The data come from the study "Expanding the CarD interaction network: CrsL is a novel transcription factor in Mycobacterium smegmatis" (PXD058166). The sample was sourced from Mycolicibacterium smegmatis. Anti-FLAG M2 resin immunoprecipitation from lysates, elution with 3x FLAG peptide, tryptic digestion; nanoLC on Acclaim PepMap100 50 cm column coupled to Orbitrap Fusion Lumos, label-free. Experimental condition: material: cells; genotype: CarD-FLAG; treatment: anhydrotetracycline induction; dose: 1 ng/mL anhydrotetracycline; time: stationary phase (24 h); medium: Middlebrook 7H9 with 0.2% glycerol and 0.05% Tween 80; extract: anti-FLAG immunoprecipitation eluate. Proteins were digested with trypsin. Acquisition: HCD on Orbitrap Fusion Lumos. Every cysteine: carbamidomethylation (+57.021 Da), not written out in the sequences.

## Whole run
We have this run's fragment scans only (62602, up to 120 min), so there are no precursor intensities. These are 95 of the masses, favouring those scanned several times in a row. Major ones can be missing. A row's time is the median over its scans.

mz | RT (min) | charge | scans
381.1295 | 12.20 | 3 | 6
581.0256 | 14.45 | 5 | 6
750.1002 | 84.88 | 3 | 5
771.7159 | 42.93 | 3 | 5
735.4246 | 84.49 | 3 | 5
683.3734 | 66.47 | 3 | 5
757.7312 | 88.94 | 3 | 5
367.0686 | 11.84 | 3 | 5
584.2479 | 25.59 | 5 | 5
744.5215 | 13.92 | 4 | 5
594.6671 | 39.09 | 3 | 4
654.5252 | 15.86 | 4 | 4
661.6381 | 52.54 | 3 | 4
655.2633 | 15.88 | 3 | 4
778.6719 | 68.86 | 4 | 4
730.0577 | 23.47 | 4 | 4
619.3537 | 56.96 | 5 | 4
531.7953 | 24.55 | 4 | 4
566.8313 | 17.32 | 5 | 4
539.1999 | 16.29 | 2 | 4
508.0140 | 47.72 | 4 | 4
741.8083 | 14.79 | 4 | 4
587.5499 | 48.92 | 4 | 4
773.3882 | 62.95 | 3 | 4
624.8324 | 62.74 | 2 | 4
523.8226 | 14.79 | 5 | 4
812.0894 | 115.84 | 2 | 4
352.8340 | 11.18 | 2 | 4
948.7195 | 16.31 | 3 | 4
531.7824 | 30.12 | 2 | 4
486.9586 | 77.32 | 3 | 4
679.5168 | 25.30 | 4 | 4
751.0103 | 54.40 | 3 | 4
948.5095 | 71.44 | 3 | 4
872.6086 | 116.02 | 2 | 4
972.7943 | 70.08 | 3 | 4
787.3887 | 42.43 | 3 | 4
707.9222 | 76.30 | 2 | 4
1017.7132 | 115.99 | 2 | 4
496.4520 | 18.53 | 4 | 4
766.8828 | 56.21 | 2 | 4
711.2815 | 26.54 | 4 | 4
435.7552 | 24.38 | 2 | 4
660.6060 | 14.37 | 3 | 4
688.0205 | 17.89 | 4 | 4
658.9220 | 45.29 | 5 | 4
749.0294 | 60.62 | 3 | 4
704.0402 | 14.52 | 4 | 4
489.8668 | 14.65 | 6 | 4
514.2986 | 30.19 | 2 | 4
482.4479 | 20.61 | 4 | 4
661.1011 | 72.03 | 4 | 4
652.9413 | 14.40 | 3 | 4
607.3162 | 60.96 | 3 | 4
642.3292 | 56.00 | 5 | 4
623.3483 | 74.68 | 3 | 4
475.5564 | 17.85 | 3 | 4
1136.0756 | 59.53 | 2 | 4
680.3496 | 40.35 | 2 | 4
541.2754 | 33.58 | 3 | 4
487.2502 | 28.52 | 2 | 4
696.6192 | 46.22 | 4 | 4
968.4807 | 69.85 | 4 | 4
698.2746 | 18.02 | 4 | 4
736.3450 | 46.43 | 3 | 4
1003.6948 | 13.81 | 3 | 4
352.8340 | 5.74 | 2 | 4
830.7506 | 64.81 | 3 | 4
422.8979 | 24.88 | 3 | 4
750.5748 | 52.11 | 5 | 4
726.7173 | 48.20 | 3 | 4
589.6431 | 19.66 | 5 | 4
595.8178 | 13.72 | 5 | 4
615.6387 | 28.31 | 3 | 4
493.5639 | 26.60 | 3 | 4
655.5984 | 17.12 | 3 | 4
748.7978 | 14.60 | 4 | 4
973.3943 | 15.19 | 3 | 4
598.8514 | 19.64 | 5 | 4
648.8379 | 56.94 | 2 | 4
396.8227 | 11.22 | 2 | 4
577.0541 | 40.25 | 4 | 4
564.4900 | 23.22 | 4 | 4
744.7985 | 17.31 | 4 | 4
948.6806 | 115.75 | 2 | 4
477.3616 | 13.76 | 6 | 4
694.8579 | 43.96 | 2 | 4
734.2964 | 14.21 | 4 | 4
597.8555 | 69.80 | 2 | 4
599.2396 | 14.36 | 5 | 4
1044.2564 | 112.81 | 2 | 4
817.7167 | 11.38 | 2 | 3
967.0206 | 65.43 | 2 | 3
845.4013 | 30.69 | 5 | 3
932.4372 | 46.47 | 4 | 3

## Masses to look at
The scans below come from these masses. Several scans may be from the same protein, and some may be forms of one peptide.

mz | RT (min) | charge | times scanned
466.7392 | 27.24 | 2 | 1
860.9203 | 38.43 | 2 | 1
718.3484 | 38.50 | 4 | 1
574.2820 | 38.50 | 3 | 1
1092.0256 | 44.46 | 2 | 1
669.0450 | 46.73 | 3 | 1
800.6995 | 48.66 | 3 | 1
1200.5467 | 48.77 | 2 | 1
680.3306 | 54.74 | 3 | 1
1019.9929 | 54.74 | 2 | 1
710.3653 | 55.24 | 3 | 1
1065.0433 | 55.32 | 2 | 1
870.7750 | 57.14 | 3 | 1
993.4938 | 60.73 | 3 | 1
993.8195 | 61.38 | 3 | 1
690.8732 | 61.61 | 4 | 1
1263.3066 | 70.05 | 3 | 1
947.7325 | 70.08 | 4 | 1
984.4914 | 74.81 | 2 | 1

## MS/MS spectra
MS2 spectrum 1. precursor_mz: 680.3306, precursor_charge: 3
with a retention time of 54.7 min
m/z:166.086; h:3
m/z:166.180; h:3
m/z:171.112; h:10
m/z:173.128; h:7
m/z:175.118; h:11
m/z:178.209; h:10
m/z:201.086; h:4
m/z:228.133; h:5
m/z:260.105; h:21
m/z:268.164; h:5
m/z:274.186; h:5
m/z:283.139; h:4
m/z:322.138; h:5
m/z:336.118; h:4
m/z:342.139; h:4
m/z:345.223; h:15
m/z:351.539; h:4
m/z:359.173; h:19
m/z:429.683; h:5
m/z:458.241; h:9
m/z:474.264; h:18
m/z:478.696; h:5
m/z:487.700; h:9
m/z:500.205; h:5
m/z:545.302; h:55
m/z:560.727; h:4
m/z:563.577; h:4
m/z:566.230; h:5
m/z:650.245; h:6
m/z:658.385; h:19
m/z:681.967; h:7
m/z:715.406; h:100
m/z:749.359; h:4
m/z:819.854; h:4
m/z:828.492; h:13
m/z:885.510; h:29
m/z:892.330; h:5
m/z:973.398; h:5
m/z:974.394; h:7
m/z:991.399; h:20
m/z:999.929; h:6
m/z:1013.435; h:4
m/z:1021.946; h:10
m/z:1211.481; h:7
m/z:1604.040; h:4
Candidates:
1. VCVVDDSTDYGLGLAEAVR, very high
Protein: Extracellular ligand-binding receptor (MSMEI_3164, I7G1I1)
Ions assigned: [(175.118, "y1"), (274.186, "y2"), (345.223, "y3"), (474.264, "y4"), (545.302, "y5"), (658.385, "y6"), (715.406, "y7"), (828.492, "y8"), (885.510, "y9"), (260.105, "b2"), (359.173, "b3"), (458.241, "b4"), (991.399, "b9"), (1211.481, "b11"), (171.112, "int. GL"), (201.086, "int. AE"), (228.133, "int. GLG"), (336.118, "int. DYG")]

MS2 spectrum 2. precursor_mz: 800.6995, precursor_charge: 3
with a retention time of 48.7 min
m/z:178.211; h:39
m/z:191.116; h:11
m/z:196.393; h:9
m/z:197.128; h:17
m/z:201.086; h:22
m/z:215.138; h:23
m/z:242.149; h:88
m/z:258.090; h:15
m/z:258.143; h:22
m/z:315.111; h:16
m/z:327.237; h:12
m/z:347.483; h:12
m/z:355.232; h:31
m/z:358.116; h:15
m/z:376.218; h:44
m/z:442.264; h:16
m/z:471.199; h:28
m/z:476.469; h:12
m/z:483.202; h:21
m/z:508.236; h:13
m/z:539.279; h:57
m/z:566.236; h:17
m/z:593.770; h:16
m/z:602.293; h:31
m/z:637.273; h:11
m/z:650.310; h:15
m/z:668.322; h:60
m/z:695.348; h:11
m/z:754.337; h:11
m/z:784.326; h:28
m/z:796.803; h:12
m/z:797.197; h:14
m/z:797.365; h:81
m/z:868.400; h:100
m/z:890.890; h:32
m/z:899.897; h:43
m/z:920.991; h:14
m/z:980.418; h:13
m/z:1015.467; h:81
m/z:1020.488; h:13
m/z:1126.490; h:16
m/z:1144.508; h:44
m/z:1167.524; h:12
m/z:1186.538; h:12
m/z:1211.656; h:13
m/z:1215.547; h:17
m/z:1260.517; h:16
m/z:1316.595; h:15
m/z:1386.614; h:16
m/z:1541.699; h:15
Candidates:
1. GALLSCPCGPATAEFAEEYTQK, very high
Protein: Extracellular ligand-binding receptor (MSMEI_3164, I7G1I1)
Ions assigned: [(376.218, "y3"), (539.279, "y4"), (668.322, "y5"), (797.365, "y6"), (868.400, "y7"), (1015.467, "y8"), (508.236, "y8(2+)"), (1144.508, "y9"), (1215.547, "y10"), (1316.595, "y11"), (1541.699, "y14"), (899.897, "y16(2+)"), (242.149, "b3"), (355.232, "b4"), (442.264, "b5"), (602.293, "b6"), (258.143, "y2-17"), (650.310, "y5-18"), (1126.490, "y9-18"), (890.890, "y16-18(2+)"), (1167.524, "b12-18"), (327.237, "a4"), (201.086, "int. AE"), (258.090, "int. CP"), (315.111, "int. PCG"), (483.202, "int. PCGPA")]

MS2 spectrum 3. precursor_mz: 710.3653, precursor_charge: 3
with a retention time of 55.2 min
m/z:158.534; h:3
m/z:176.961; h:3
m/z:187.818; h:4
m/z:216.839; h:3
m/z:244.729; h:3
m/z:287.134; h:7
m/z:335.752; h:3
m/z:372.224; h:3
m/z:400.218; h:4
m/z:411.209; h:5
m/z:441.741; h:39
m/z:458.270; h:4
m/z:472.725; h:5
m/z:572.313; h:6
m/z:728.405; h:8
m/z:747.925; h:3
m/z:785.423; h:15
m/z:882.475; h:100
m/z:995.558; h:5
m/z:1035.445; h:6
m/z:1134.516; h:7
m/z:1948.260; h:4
Candidates:
1. SAQLFADACAVIPGGVNSPVR, high
Protein: Glutamate-1-semialdehyde 2,1-aminomutase (hemL, A0QR33)
Ions assigned: [(458.270, "y4"), (572.313, "y5"), (728.405, "y7"), (785.423, "y8"), (882.475, "y9"), (441.741, "y9(2+)"), (995.558, "y10"), (287.134, "b3"), (400.218, "b4"), (1035.445, "b10"), (1134.516, "b11"), (372.224, "a4")]

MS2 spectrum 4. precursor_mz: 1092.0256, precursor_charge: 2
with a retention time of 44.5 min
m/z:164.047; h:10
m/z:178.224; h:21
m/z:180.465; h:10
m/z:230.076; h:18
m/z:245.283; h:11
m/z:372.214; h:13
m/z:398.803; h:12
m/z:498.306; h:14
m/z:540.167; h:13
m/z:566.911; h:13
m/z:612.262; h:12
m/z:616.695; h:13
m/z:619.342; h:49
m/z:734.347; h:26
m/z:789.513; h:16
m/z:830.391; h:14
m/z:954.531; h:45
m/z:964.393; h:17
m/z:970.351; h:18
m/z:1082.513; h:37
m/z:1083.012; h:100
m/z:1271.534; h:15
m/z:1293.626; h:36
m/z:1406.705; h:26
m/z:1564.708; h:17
Candidates:
1. DGGVEATFISADGTKDPEFVK, low
Protein: Extracellular ligand-binding receptor (MSMEI_3164, I7G1I1), if the peptide is right
Ions assigned: [(619.342, "y5"), (1293.626, "y12"), (1406.705, "y13"), (230.076, "b3"), (1564.708, "b16"), (612.262, "b7-18"), (1083.012, "parent-18(2+)")]

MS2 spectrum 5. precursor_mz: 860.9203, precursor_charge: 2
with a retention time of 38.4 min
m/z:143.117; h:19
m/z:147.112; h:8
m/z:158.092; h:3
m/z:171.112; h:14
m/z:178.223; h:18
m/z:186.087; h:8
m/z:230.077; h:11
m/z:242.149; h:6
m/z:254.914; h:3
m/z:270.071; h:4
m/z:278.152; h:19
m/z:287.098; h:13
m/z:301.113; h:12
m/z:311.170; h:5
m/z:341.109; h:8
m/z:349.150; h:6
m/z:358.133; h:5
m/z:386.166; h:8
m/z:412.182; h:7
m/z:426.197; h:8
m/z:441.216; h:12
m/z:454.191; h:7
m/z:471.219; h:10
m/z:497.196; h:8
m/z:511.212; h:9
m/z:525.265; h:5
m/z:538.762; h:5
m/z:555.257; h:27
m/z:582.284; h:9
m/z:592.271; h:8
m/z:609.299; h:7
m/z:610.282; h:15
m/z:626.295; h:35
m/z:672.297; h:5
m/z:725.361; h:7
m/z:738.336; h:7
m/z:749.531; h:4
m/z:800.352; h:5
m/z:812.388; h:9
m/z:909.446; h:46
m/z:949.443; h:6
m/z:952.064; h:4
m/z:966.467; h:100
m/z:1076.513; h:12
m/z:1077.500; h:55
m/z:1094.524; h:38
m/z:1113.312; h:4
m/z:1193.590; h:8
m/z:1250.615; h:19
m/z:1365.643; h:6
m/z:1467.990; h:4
Candidates:
1. GLANDGVQGPSVANYMK, very high
Protein: Extracellular ligand-binding receptor (MSMEI_3164, I7G1I1)
Ions assigned: [(147.112, "y1"), (278.152, "y2"), (441.216, "y3"), (555.257, "y4"), (626.295, "y5"), (725.361, "y6"), (966.467, "y9"), (1094.524, "y10"), (1193.590, "y11"), (1250.615, "y12"), (1365.643, "y13"), (171.112, "b2"), (242.149, "b3"), (471.219, "b5"), (812.388, "b9"), (909.446, "b10"), (949.443, "y9-17"), (1076.513, "y10-18"), (1077.500, "y10-17"), (538.762, "y10-18(2+)"), (454.191, "b5-17"), (511.212, "b6-17"), (609.299, "b7-18"), (610.282, "b7-17"), (738.336, "b8-17"), (143.117, "a2"), (158.092, "int. AN-28"), (186.087, "int. AN"), (230.077, "int. ND"), (287.098, "int. NDG"), (301.113, "int. AND"), (349.150, "int. ANY"), (358.133, "int. ANDG"), (386.166, "int. NDGV")]

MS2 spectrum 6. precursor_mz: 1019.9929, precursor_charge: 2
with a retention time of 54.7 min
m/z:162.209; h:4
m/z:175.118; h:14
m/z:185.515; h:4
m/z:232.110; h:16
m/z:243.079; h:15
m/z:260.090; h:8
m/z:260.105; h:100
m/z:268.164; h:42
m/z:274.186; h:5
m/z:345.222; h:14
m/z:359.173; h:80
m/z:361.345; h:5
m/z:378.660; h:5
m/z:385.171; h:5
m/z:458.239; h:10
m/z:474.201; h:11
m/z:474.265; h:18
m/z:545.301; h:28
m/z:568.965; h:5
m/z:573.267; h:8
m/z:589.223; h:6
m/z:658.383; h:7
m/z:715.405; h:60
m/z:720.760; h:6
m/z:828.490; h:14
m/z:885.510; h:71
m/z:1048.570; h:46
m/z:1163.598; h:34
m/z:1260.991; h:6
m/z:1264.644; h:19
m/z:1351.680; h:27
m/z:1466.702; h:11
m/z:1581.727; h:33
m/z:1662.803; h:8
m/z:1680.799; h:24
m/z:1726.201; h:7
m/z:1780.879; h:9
Same neutral mass as scan 1, in a different charge state and at about the same time. Recurring here: scan 1's y2, y3, y4, y5, y6, y7, y8 and y9.
Candidates:
1. VCVVDDSTDYGLGLAEAVR, very high
Protein: Extracellular ligand-binding receptor (MSMEI_3164, I7G1I1)
Ions assigned: [(175.118, "y1"), (274.186, "y2"), (345.222, "y3"), (474.265, "y4"), (545.301, "y5"), (658.383, "y6"), (715.405, "y7"), (828.490, "y8"), (885.510, "y9"), (1048.570, "y10"), (1163.598, "y11"), (1264.644, "y12"), (1351.680, "y13"), (1466.702, "y14"), (1581.727, "y15"), (1680.799, "y16"), (260.105, "b2"), (359.173, "b3"), (458.239, "b4"), (573.267, "b5"), (232.110, "a2"), (474.201, "int. CVVD")]

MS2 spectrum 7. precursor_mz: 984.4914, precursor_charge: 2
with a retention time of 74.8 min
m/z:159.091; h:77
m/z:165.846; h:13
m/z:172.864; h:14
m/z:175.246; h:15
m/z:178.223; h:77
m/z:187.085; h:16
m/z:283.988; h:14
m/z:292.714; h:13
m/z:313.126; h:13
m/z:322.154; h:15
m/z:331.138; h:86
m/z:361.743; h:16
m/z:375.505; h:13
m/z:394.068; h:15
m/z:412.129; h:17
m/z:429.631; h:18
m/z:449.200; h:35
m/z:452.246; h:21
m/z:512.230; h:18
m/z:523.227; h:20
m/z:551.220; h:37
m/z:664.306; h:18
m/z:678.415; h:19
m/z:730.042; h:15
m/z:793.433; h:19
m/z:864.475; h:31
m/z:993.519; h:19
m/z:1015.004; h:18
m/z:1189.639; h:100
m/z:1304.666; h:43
Candidates:
1. SGWYGLDPVEADLLTFGK, very high
Protein: Glutamate-1-semialdehyde 2,1-aminomutase (hemL, A0QR33)
Ions assigned: [(452.246, "y4"), (678.415, "y6"), (793.433, "y7"), (864.475, "y8"), (993.519, "y9"), (1189.639, "y11"), (1304.666, "y12"), (331.138, "b3"), (551.220, "b5"), (664.306, "b6"), (313.126, "b3-18"), (523.227, "a5"), (449.200, "int. YGLD"), (512.230, "int. PVEAD"), (159.091, "immonium W")]

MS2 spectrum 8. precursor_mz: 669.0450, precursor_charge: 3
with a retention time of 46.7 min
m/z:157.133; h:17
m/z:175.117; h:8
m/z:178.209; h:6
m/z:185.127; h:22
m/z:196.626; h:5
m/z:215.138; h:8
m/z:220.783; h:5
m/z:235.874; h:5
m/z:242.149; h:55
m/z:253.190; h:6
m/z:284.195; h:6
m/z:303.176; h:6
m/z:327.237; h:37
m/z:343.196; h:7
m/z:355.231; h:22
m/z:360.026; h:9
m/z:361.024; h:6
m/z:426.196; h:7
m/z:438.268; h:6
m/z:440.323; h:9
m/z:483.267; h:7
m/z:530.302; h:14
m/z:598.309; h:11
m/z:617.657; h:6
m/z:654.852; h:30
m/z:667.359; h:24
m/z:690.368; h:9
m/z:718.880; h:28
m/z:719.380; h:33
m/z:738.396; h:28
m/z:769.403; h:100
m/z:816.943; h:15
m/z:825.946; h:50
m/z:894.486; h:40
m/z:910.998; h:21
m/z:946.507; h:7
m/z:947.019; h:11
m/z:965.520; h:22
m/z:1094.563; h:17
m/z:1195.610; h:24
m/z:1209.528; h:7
Candidates:
1. LAGLLTGALTEAGVAHQVQR, very high
Protein: Glutamate-1-semialdehyde 2,1-aminomutase (hemL, A0QR33)
Ions assigned: [(175.117, "y1"), (303.176, "y2"), (530.302, "y4"), (667.359, "y5"), (738.396, "y6"), (894.486, "y8"), (965.520, "y9"), (483.267, "y9(2+)"), (1094.563, "y10"), (1195.610, "y11"), (598.309, "y11(2+)"), (654.852, "y12(2+)"), (690.368, "y13(2+)"), (718.880, "y14(2+)"), (769.403, "y15(2+)"), (825.946, "y16(2+)"), (910.998, "y18(2+)"), (946.507, "y19(2+)"), (185.127, "b2"), (242.149, "b3"), (355.231, "b4"), (816.943, "y16-18(2+)"), (157.133, "a2"), (327.237, "a4"), (215.138, "int. LT"), (284.195, "int. GLL"), (343.196, "int. LTGA"), (719.380, "y14(2+)+i")]

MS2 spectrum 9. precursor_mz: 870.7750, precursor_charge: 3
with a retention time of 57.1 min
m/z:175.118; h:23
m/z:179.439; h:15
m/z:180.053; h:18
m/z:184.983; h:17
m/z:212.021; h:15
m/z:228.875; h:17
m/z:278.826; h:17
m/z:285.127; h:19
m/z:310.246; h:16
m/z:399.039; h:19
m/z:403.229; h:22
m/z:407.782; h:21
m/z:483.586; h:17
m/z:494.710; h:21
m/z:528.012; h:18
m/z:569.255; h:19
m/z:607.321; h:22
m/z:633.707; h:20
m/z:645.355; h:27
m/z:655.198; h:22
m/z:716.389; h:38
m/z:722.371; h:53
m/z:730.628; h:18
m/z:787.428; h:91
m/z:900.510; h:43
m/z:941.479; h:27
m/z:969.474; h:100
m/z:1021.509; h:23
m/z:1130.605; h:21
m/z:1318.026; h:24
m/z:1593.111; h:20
Candidates:
1. VAEHGLSFGAPTPSETELAAEIIDR, high
Protein: Glutamate-1-semialdehyde 2,1-aminomutase (hemL, A0QR33)
Ions assigned: [(175.118, "y1"), (403.229, "y3"), (645.355, "y5"), (716.389, "y6"), (787.428, "y7"), (900.510, "y8"), (1130.605, "y10"), (722.371, "y13(2+)"), (607.321, "b6"), (969.474, "b10"), (941.479, "a10")]

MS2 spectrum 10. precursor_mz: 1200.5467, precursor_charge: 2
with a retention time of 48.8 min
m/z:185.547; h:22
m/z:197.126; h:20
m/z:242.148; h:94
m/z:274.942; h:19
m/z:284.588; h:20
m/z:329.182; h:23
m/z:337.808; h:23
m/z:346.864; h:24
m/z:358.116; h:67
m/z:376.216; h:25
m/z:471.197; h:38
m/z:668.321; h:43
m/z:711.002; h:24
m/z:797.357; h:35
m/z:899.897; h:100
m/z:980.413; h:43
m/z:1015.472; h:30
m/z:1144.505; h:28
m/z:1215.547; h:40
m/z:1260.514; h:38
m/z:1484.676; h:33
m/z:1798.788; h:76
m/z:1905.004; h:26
Same neutral mass as scan 2, in a different charge state and at about the same time. Recurring here: that scan's b3, y3, y5, y6, y8, y9, y10 and y16(2+).
Candidates:
1. GALLSCPCGPATAEFAEEYTQK, high
Protein: Extracellular ligand-binding receptor (MSMEI_3164, I7G1I1)
Ions assigned: [(376.216, "y3"), (668.321, "y5"), (797.357, "y6"), (1015.472, "y8"), (1144.505, "y9"), (1215.547, "y10"), (1484.676, "y13"), (1798.788, "y16"), (899.897, "y16(2+)"), (242.148, "b3")]

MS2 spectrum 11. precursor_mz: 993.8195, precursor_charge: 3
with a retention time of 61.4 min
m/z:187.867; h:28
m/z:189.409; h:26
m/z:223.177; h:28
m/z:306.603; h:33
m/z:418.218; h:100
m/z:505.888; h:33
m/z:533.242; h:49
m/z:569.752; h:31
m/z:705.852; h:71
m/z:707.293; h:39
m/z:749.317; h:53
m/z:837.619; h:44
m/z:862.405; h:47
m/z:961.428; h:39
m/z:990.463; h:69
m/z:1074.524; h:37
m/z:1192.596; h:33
Candidates:
1. ATGDVFNQAGLVATTASATNVQLSEN[+0.9840]GWR, high
Protein: Extracellular ligand-binding receptor (MSMEI_3164, I7G1I1)
Ions assigned: [(418.218, "y3"), (533.242, "y4"), (749.317, "y6"), (862.405, "y7"), (990.463, "y8"), (961.428, "b10"), (1074.524, "b11")]

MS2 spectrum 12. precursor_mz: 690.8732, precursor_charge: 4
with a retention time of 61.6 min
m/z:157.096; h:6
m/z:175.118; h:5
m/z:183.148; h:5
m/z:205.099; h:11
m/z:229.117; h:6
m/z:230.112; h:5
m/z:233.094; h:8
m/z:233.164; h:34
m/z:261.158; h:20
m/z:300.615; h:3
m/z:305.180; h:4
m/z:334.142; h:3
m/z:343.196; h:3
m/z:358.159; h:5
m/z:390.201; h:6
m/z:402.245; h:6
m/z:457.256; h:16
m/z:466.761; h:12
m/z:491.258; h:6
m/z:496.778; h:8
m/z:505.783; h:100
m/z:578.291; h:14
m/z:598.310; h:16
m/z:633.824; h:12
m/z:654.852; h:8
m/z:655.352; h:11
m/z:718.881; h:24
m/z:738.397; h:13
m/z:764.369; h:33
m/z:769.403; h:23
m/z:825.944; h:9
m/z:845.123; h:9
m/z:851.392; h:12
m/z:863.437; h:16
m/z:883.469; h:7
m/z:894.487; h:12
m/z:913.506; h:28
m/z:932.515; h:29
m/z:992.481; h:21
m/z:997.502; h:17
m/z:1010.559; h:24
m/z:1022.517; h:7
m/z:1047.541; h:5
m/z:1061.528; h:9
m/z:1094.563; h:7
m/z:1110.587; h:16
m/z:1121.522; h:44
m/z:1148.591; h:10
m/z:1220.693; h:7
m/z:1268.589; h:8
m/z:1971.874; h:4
Against scan 8, the neutral mass is about 755.35 Da heavier. Shared peaks include that scan's y6, y8, y10, y11(2+), y12(2+), y14(2+), y15(2+) and y16(2+). Shifted by that mass: scan 8's b3 to 997.502 (b10 here), b4 to 1110.587 (b11 here).
Candidates:
1. LDANADRLAGLLTGALTEAGVAHQVQR, high
Protein: Glutamate-1-semialdehyde 2,1-aminomutase (hemL, A0QR33)
Ions assigned: [(175.118, "y1"), (402.245, "y3"), (738.397, "y6"), (894.487, "y8"), (1094.563, "y10"), (598.310, "y11(2+)"), (654.852, "y12(2+)"), (718.881, "y14(2+)"), (769.403, "y15(2+)"), (825.944, "y16(2+)"), (229.117, "b2"), (997.502, "b10"), (1110.587, "b11"), (230.112, "int. TGA"), (343.196, "int. LTGA"), (655.352, "y12(2+)+i")]
Apparently also in the isolation window: LFEEVWSWGTK (2+, m/z 691.34): b2 261.158, y3 305.180, b3 390.201, y4 491.258, y5 578.291, y6 764.369, y7 863.437, y8 992.481, y9 1121.522, y10 1268.589

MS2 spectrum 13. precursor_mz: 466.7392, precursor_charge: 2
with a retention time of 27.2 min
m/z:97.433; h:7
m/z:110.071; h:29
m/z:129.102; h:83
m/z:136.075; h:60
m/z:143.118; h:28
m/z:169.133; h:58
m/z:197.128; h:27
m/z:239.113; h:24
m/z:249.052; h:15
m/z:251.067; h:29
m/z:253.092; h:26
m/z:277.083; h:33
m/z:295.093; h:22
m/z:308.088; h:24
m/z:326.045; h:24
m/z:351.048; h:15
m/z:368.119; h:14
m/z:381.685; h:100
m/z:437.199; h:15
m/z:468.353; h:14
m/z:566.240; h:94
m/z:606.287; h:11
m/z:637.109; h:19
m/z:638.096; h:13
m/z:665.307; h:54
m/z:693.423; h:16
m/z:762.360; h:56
Candidates:
1. VAPVEMMR, very high
Protein: Glutamate-1-semialdehyde 2,1-aminomutase (hemL, A0QR33)
Ions assigned: [(437.199, "y3"), (566.240, "y4"), (665.307, "y5"), (762.360, "y6"), (381.685, "y6(2+)"), (143.118, "a2")]

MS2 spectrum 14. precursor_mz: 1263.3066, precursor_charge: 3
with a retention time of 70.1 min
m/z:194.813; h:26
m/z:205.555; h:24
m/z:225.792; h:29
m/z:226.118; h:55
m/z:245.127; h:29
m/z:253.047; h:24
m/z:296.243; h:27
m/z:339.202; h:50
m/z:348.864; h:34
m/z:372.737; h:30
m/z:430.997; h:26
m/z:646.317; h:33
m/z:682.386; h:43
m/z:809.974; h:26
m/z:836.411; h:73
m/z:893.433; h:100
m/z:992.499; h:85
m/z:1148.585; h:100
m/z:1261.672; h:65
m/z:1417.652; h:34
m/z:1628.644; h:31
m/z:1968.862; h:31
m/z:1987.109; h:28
Candidates:
1. AFDTEGDPQKATGVAPQIVDEPFIIGVVGPAFSGETK, low
Protein: Extracellular ligand-binding receptor (MSMEI_3164, I7G1I1), if the peptide is right
Ions assigned: [(836.411, "y8"), (893.433, "y9"), (992.499, "y10"), (1148.585, "y12"), (1261.672, "y13"), (1417.652, "b14"), (226.118, "int. PQ"), (245.127, "int. PF"), (339.202, "int. PQI")]

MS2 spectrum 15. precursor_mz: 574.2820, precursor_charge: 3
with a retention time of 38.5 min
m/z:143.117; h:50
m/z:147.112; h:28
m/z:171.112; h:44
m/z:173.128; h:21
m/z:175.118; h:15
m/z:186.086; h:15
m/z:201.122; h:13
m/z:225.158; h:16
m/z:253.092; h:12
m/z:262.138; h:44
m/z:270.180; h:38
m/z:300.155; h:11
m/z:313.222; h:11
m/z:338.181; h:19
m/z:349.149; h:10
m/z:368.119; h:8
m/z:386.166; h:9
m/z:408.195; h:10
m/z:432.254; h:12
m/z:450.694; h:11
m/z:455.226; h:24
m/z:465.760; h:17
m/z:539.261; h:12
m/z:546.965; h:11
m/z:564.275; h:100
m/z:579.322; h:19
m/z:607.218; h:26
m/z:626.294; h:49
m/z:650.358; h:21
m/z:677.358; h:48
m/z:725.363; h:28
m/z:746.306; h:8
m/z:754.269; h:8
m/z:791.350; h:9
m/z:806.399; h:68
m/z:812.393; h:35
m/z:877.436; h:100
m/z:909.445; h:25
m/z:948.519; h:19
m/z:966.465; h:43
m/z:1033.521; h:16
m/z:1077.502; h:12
Same neutral mass as scan 5, in a different charge state and at about the same time. Shared peaks include that scan's b2, b9, b10, y1, y5, y6 and y9.
Candidates:
1. GLANDGVQGPSVANYMK, high
Protein: Extracellular ligand-binding receptor (MSMEI_3164, I7G1I1)
Ions assigned: [(147.112, "y1"), (626.294, "y5"), (725.363, "y6"), (455.226, "y8(2+)"), (966.465, "y9"), (171.112, "b2"), (812.393, "b9"), (909.445, "b10"), (1077.502, "y10-17"), (338.181, "b4-18"), (143.117, "a2"), (349.149, "int. ANY"), (386.166, "int. NDGV")]
Apparently also in the isolation window: LGVAELPEYR (2+, m/z 573.81): y1 175.118, b3 270.180, y4 564.275, y5 677.358, y6 806.399, y7 877.436, y9 1033.521

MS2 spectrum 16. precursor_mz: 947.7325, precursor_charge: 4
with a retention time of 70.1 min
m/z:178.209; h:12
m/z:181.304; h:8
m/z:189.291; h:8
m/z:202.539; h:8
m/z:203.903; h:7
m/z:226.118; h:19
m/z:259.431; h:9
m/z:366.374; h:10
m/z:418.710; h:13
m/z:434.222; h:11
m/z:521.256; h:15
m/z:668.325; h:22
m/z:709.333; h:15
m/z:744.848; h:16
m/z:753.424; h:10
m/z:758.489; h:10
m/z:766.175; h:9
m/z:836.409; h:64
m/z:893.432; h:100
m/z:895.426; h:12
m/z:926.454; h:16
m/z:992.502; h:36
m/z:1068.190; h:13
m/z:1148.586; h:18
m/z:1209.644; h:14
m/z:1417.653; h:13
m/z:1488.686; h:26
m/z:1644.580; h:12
Candidates:
1. AFDTEGDPQKATGVAPQIVDEPFIIGVVGPAFSGETK, high
Protein: Extracellular ligand-binding receptor (MSMEI_3164, I7G1I1)
Ions assigned: [(434.222, "y4"), (521.256, "y5"), (668.325, "y6"), (836.409, "y8"), (418.710, "y8(2+)"), (893.432, "y9"), (992.502, "y10"), (1148.586, "y12"), (1417.653, "b14"), (709.333, "b14(2+)"), (1488.686, "b15"), (744.848, "b15(2+)"), (226.118, "int. PQ")]

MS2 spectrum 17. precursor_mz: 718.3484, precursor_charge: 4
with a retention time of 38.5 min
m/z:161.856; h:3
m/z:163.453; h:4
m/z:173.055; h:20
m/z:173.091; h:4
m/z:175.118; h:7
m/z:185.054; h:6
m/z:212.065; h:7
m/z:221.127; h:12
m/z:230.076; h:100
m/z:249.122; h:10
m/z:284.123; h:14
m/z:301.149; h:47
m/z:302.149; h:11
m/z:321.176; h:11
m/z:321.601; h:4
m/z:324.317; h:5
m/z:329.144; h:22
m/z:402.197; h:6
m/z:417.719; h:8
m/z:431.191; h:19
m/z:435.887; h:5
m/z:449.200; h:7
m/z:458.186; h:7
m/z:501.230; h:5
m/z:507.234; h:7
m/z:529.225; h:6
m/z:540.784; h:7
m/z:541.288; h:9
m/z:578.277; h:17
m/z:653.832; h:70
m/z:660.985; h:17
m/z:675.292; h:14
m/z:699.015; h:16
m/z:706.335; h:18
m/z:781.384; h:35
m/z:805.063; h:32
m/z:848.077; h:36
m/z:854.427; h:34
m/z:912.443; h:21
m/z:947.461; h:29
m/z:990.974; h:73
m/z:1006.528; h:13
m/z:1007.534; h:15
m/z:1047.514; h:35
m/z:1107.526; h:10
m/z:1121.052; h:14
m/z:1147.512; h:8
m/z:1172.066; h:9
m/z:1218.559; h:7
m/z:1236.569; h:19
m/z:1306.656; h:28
Candidates:
1. DGGVEATFISADGTKDPEFVKQAGESSK, very high
Protein: Extracellular ligand-binding receptor (MSMEI_3164, I7G1I1)
Ions assigned: [(321.176, "y3"), (507.234, "y5"), (578.277, "y6"), (706.335, "y7"), (417.719, "y8(2+)"), (540.784, "y10(2+)"), (1306.656, "y12"), (653.832, "y12(2+)"), (854.427, "y16(2+)"), (947.461, "y18(2+)"), (990.974, "y19(2+)"), (660.985, "y19(3+)"), (1047.514, "y20(2+)"), (1121.052, "y21(2+)"), (781.384, "y22(3+)"), (805.063, "y23(3+)"), (848.077, "y24(3+)"), (173.055, "b2"), (230.076, "b3"), (329.144, "b4"), (458.186, "b5"), (529.225, "b6"), (212.065, "b3-18"), (301.149, "a4"), (501.230, "a6"), (173.091, "int. AT"), (221.127, "int. TF-28"), (249.122, "int. TF"), (402.197, "int. DGTK"), (449.200, "int. EATF")]

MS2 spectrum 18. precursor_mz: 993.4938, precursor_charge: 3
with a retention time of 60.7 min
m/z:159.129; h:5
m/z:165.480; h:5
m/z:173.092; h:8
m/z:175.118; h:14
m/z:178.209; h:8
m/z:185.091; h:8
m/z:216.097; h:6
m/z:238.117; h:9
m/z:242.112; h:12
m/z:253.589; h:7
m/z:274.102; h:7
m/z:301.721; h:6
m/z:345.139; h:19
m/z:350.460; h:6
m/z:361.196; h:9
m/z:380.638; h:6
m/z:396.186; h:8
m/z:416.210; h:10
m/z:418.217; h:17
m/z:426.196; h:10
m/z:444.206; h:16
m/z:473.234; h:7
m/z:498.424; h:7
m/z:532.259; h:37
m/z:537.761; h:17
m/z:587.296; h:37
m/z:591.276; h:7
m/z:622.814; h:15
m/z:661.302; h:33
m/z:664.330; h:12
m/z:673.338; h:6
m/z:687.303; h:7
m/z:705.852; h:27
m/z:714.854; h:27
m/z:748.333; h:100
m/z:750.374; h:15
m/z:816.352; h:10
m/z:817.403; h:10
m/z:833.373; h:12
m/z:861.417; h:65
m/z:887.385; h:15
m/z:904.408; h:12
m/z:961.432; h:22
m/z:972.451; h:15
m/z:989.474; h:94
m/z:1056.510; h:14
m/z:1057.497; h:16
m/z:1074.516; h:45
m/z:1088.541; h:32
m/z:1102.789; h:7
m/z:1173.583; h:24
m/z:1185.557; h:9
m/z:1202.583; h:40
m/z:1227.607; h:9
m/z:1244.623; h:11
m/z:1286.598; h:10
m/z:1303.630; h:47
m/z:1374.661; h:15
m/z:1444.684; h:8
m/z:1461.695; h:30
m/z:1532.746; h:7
Against scan 11, this peptide measures about 0.98 Da lighter. Recurring here: that scan's b10, b11 and y3. Moved by the same mass: scan 11's y4 to 532.259, y6 to 748.333, y7 to 861.417, y8 to 989.474.
Candidates:
1. ATGDVFNQAGLVATTASATNVQLSENGWR, very high
Protein: Extracellular ligand-binding receptor (MSMEI_3164, I7G1I1)
Ions assigned: [(175.118, "y1"), (361.196, "y2"), (418.217, "y3"), (532.259, "y4"), (661.302, "y5"), (748.333, "y6"), (861.417, "y7"), (989.474, "y8"), (1088.541, "y9"), (1202.583, "y10"), (1303.630, "y11"), (1374.661, "y12"), (1461.695, "y13"), (1532.746, "y14"), (817.403, "y15(2+)"), (173.092, "b2"), (345.139, "b4"), (444.206, "b5"), (591.276, "b6"), (833.373, "b8"), (904.408, "b9"), (961.432, "b10"), (1074.516, "b11"), (1173.583, "b12"), (1244.623, "b13"), (972.451, "y8-17"), (1185.557, "y10-17"), (1286.598, "y11-17"), (1444.684, "y13-17"), (426.196, "b5-18"), (687.303, "b7-18"), (816.352, "b8-17"), (887.385, "b9-17"), (1056.510, "b11-18"), (1057.497, "b11-17"), (416.210, "a5"), (216.097, "int. TN"), (274.102, "int. TGD")]

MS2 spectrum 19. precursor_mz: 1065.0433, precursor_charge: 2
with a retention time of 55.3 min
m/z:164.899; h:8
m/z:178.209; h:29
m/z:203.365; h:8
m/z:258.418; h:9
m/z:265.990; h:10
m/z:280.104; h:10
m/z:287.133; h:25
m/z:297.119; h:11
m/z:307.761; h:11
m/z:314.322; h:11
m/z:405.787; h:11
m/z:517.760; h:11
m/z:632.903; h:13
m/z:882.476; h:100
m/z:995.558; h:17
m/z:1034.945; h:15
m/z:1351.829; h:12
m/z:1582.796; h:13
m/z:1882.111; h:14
Same neutral mass as scan 3, in a different charge state and at about the same time. Recurring here: that scan's b3, y9 and y10.
Candidates:
1. SAQLFADACAVIPGGVNSPVR, low
Protein: Glutamate-1-semialdehyde 2,1-aminomutase (hemL, A0QR33), if the peptide is right
Ions assigned: [(882.476, "y9"), (995.558, "y10"), (1582.796, "y16"), (287.133, "b3")]

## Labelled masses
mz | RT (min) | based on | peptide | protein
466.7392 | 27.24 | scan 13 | VAPVEMMR | hemL
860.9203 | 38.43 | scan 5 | GLANDGVQGPSVANYMK | Extracellular ligand-binding receptor (I7G1I1)
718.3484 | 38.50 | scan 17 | DGGVEATFISADGTKDPEFVKQAGESSK | Extracellular ligand-binding receptor (I7G1I1)
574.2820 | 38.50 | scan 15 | GLANDGVQGPSVANYMK | Extracellular ligand-binding receptor (I7G1I1)
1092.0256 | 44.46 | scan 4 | DGGVEATFISADGTKDPEFVK (uncertain) | Extracellular ligand-binding receptor (I7G1I1), if the peptide is right
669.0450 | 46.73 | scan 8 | LAGLLTGALTEAGVAHQVQR | hemL
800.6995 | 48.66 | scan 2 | GALLSCPCGPATAEFAEEYTQK | Extracellular ligand-binding receptor (I7G1I1)
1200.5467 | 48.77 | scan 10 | GALLSCPCGPATAEFAEEYTQK | Extracellular ligand-binding receptor (I7G1I1)
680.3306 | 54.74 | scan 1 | VCVVDDSTDYGLGLAEAVR | Extracellular ligand-binding receptor (I7G1I1)
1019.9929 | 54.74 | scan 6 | VCVVDDSTDYGLGLAEAVR | Extracellular ligand-binding receptor (I7G1I1)
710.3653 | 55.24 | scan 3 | SAQLFADACAVIPGGVNSPVR | hemL
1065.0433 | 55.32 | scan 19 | SAQLFADACAVIPGGVNSPVR (uncertain) | hemL, if the peptide is right
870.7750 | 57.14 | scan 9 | VAEHGLSFGAPTPSETELAAEIIDR | hemL
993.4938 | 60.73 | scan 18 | ATGDVFNQAGLVATTASATNVQLSENGWR | Extracellular ligand-binding receptor (I7G1I1)
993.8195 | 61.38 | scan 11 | ATGDVFNQAGLVATTASATNVQLSEN[+0.9840]GWR | Extracellular ligand-binding receptor (I7G1I1)
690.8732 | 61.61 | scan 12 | LDANADRLAGLLTGALTEAGVAHQVQR | hemL
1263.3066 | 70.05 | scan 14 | AFDTEGDPQKATGVAPQIVDEPFIIGVVGPAFSGETK (uncertain) | Extracellular ligand-binding receptor (I7G1I1), if the peptide is right
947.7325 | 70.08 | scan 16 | AFDTEGDPQKATGVAPQIVDEPFIIGVVGPAFSGETK | Extracellular ligand-binding receptor (I7G1I1)
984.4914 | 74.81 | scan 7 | SGWYGLDPVEADLLTFGK | hemL

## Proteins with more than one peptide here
- Scans 1, 2, 5, 6, 10, 11, 15, 16, 17 and 18: 6 peptides of Extracellular ligand-binding receptor (MSMEI_3164, I7G1I1). These scans cover residues 119-184, 189-205, 213-231 and 286-335 of its 403 residues. Scans 4 and 14 may belong here too.
- Scans 3, 7, 8, 9, 12 and 13: 6 peptides of Glutamate-1-semialdehyde 2,1-aminomutase (hemL, A0QR33). These scans cover residues 22-42, 96-128, 266-283 and 341-367 of its 451 residues. Scan 19 may belong here too.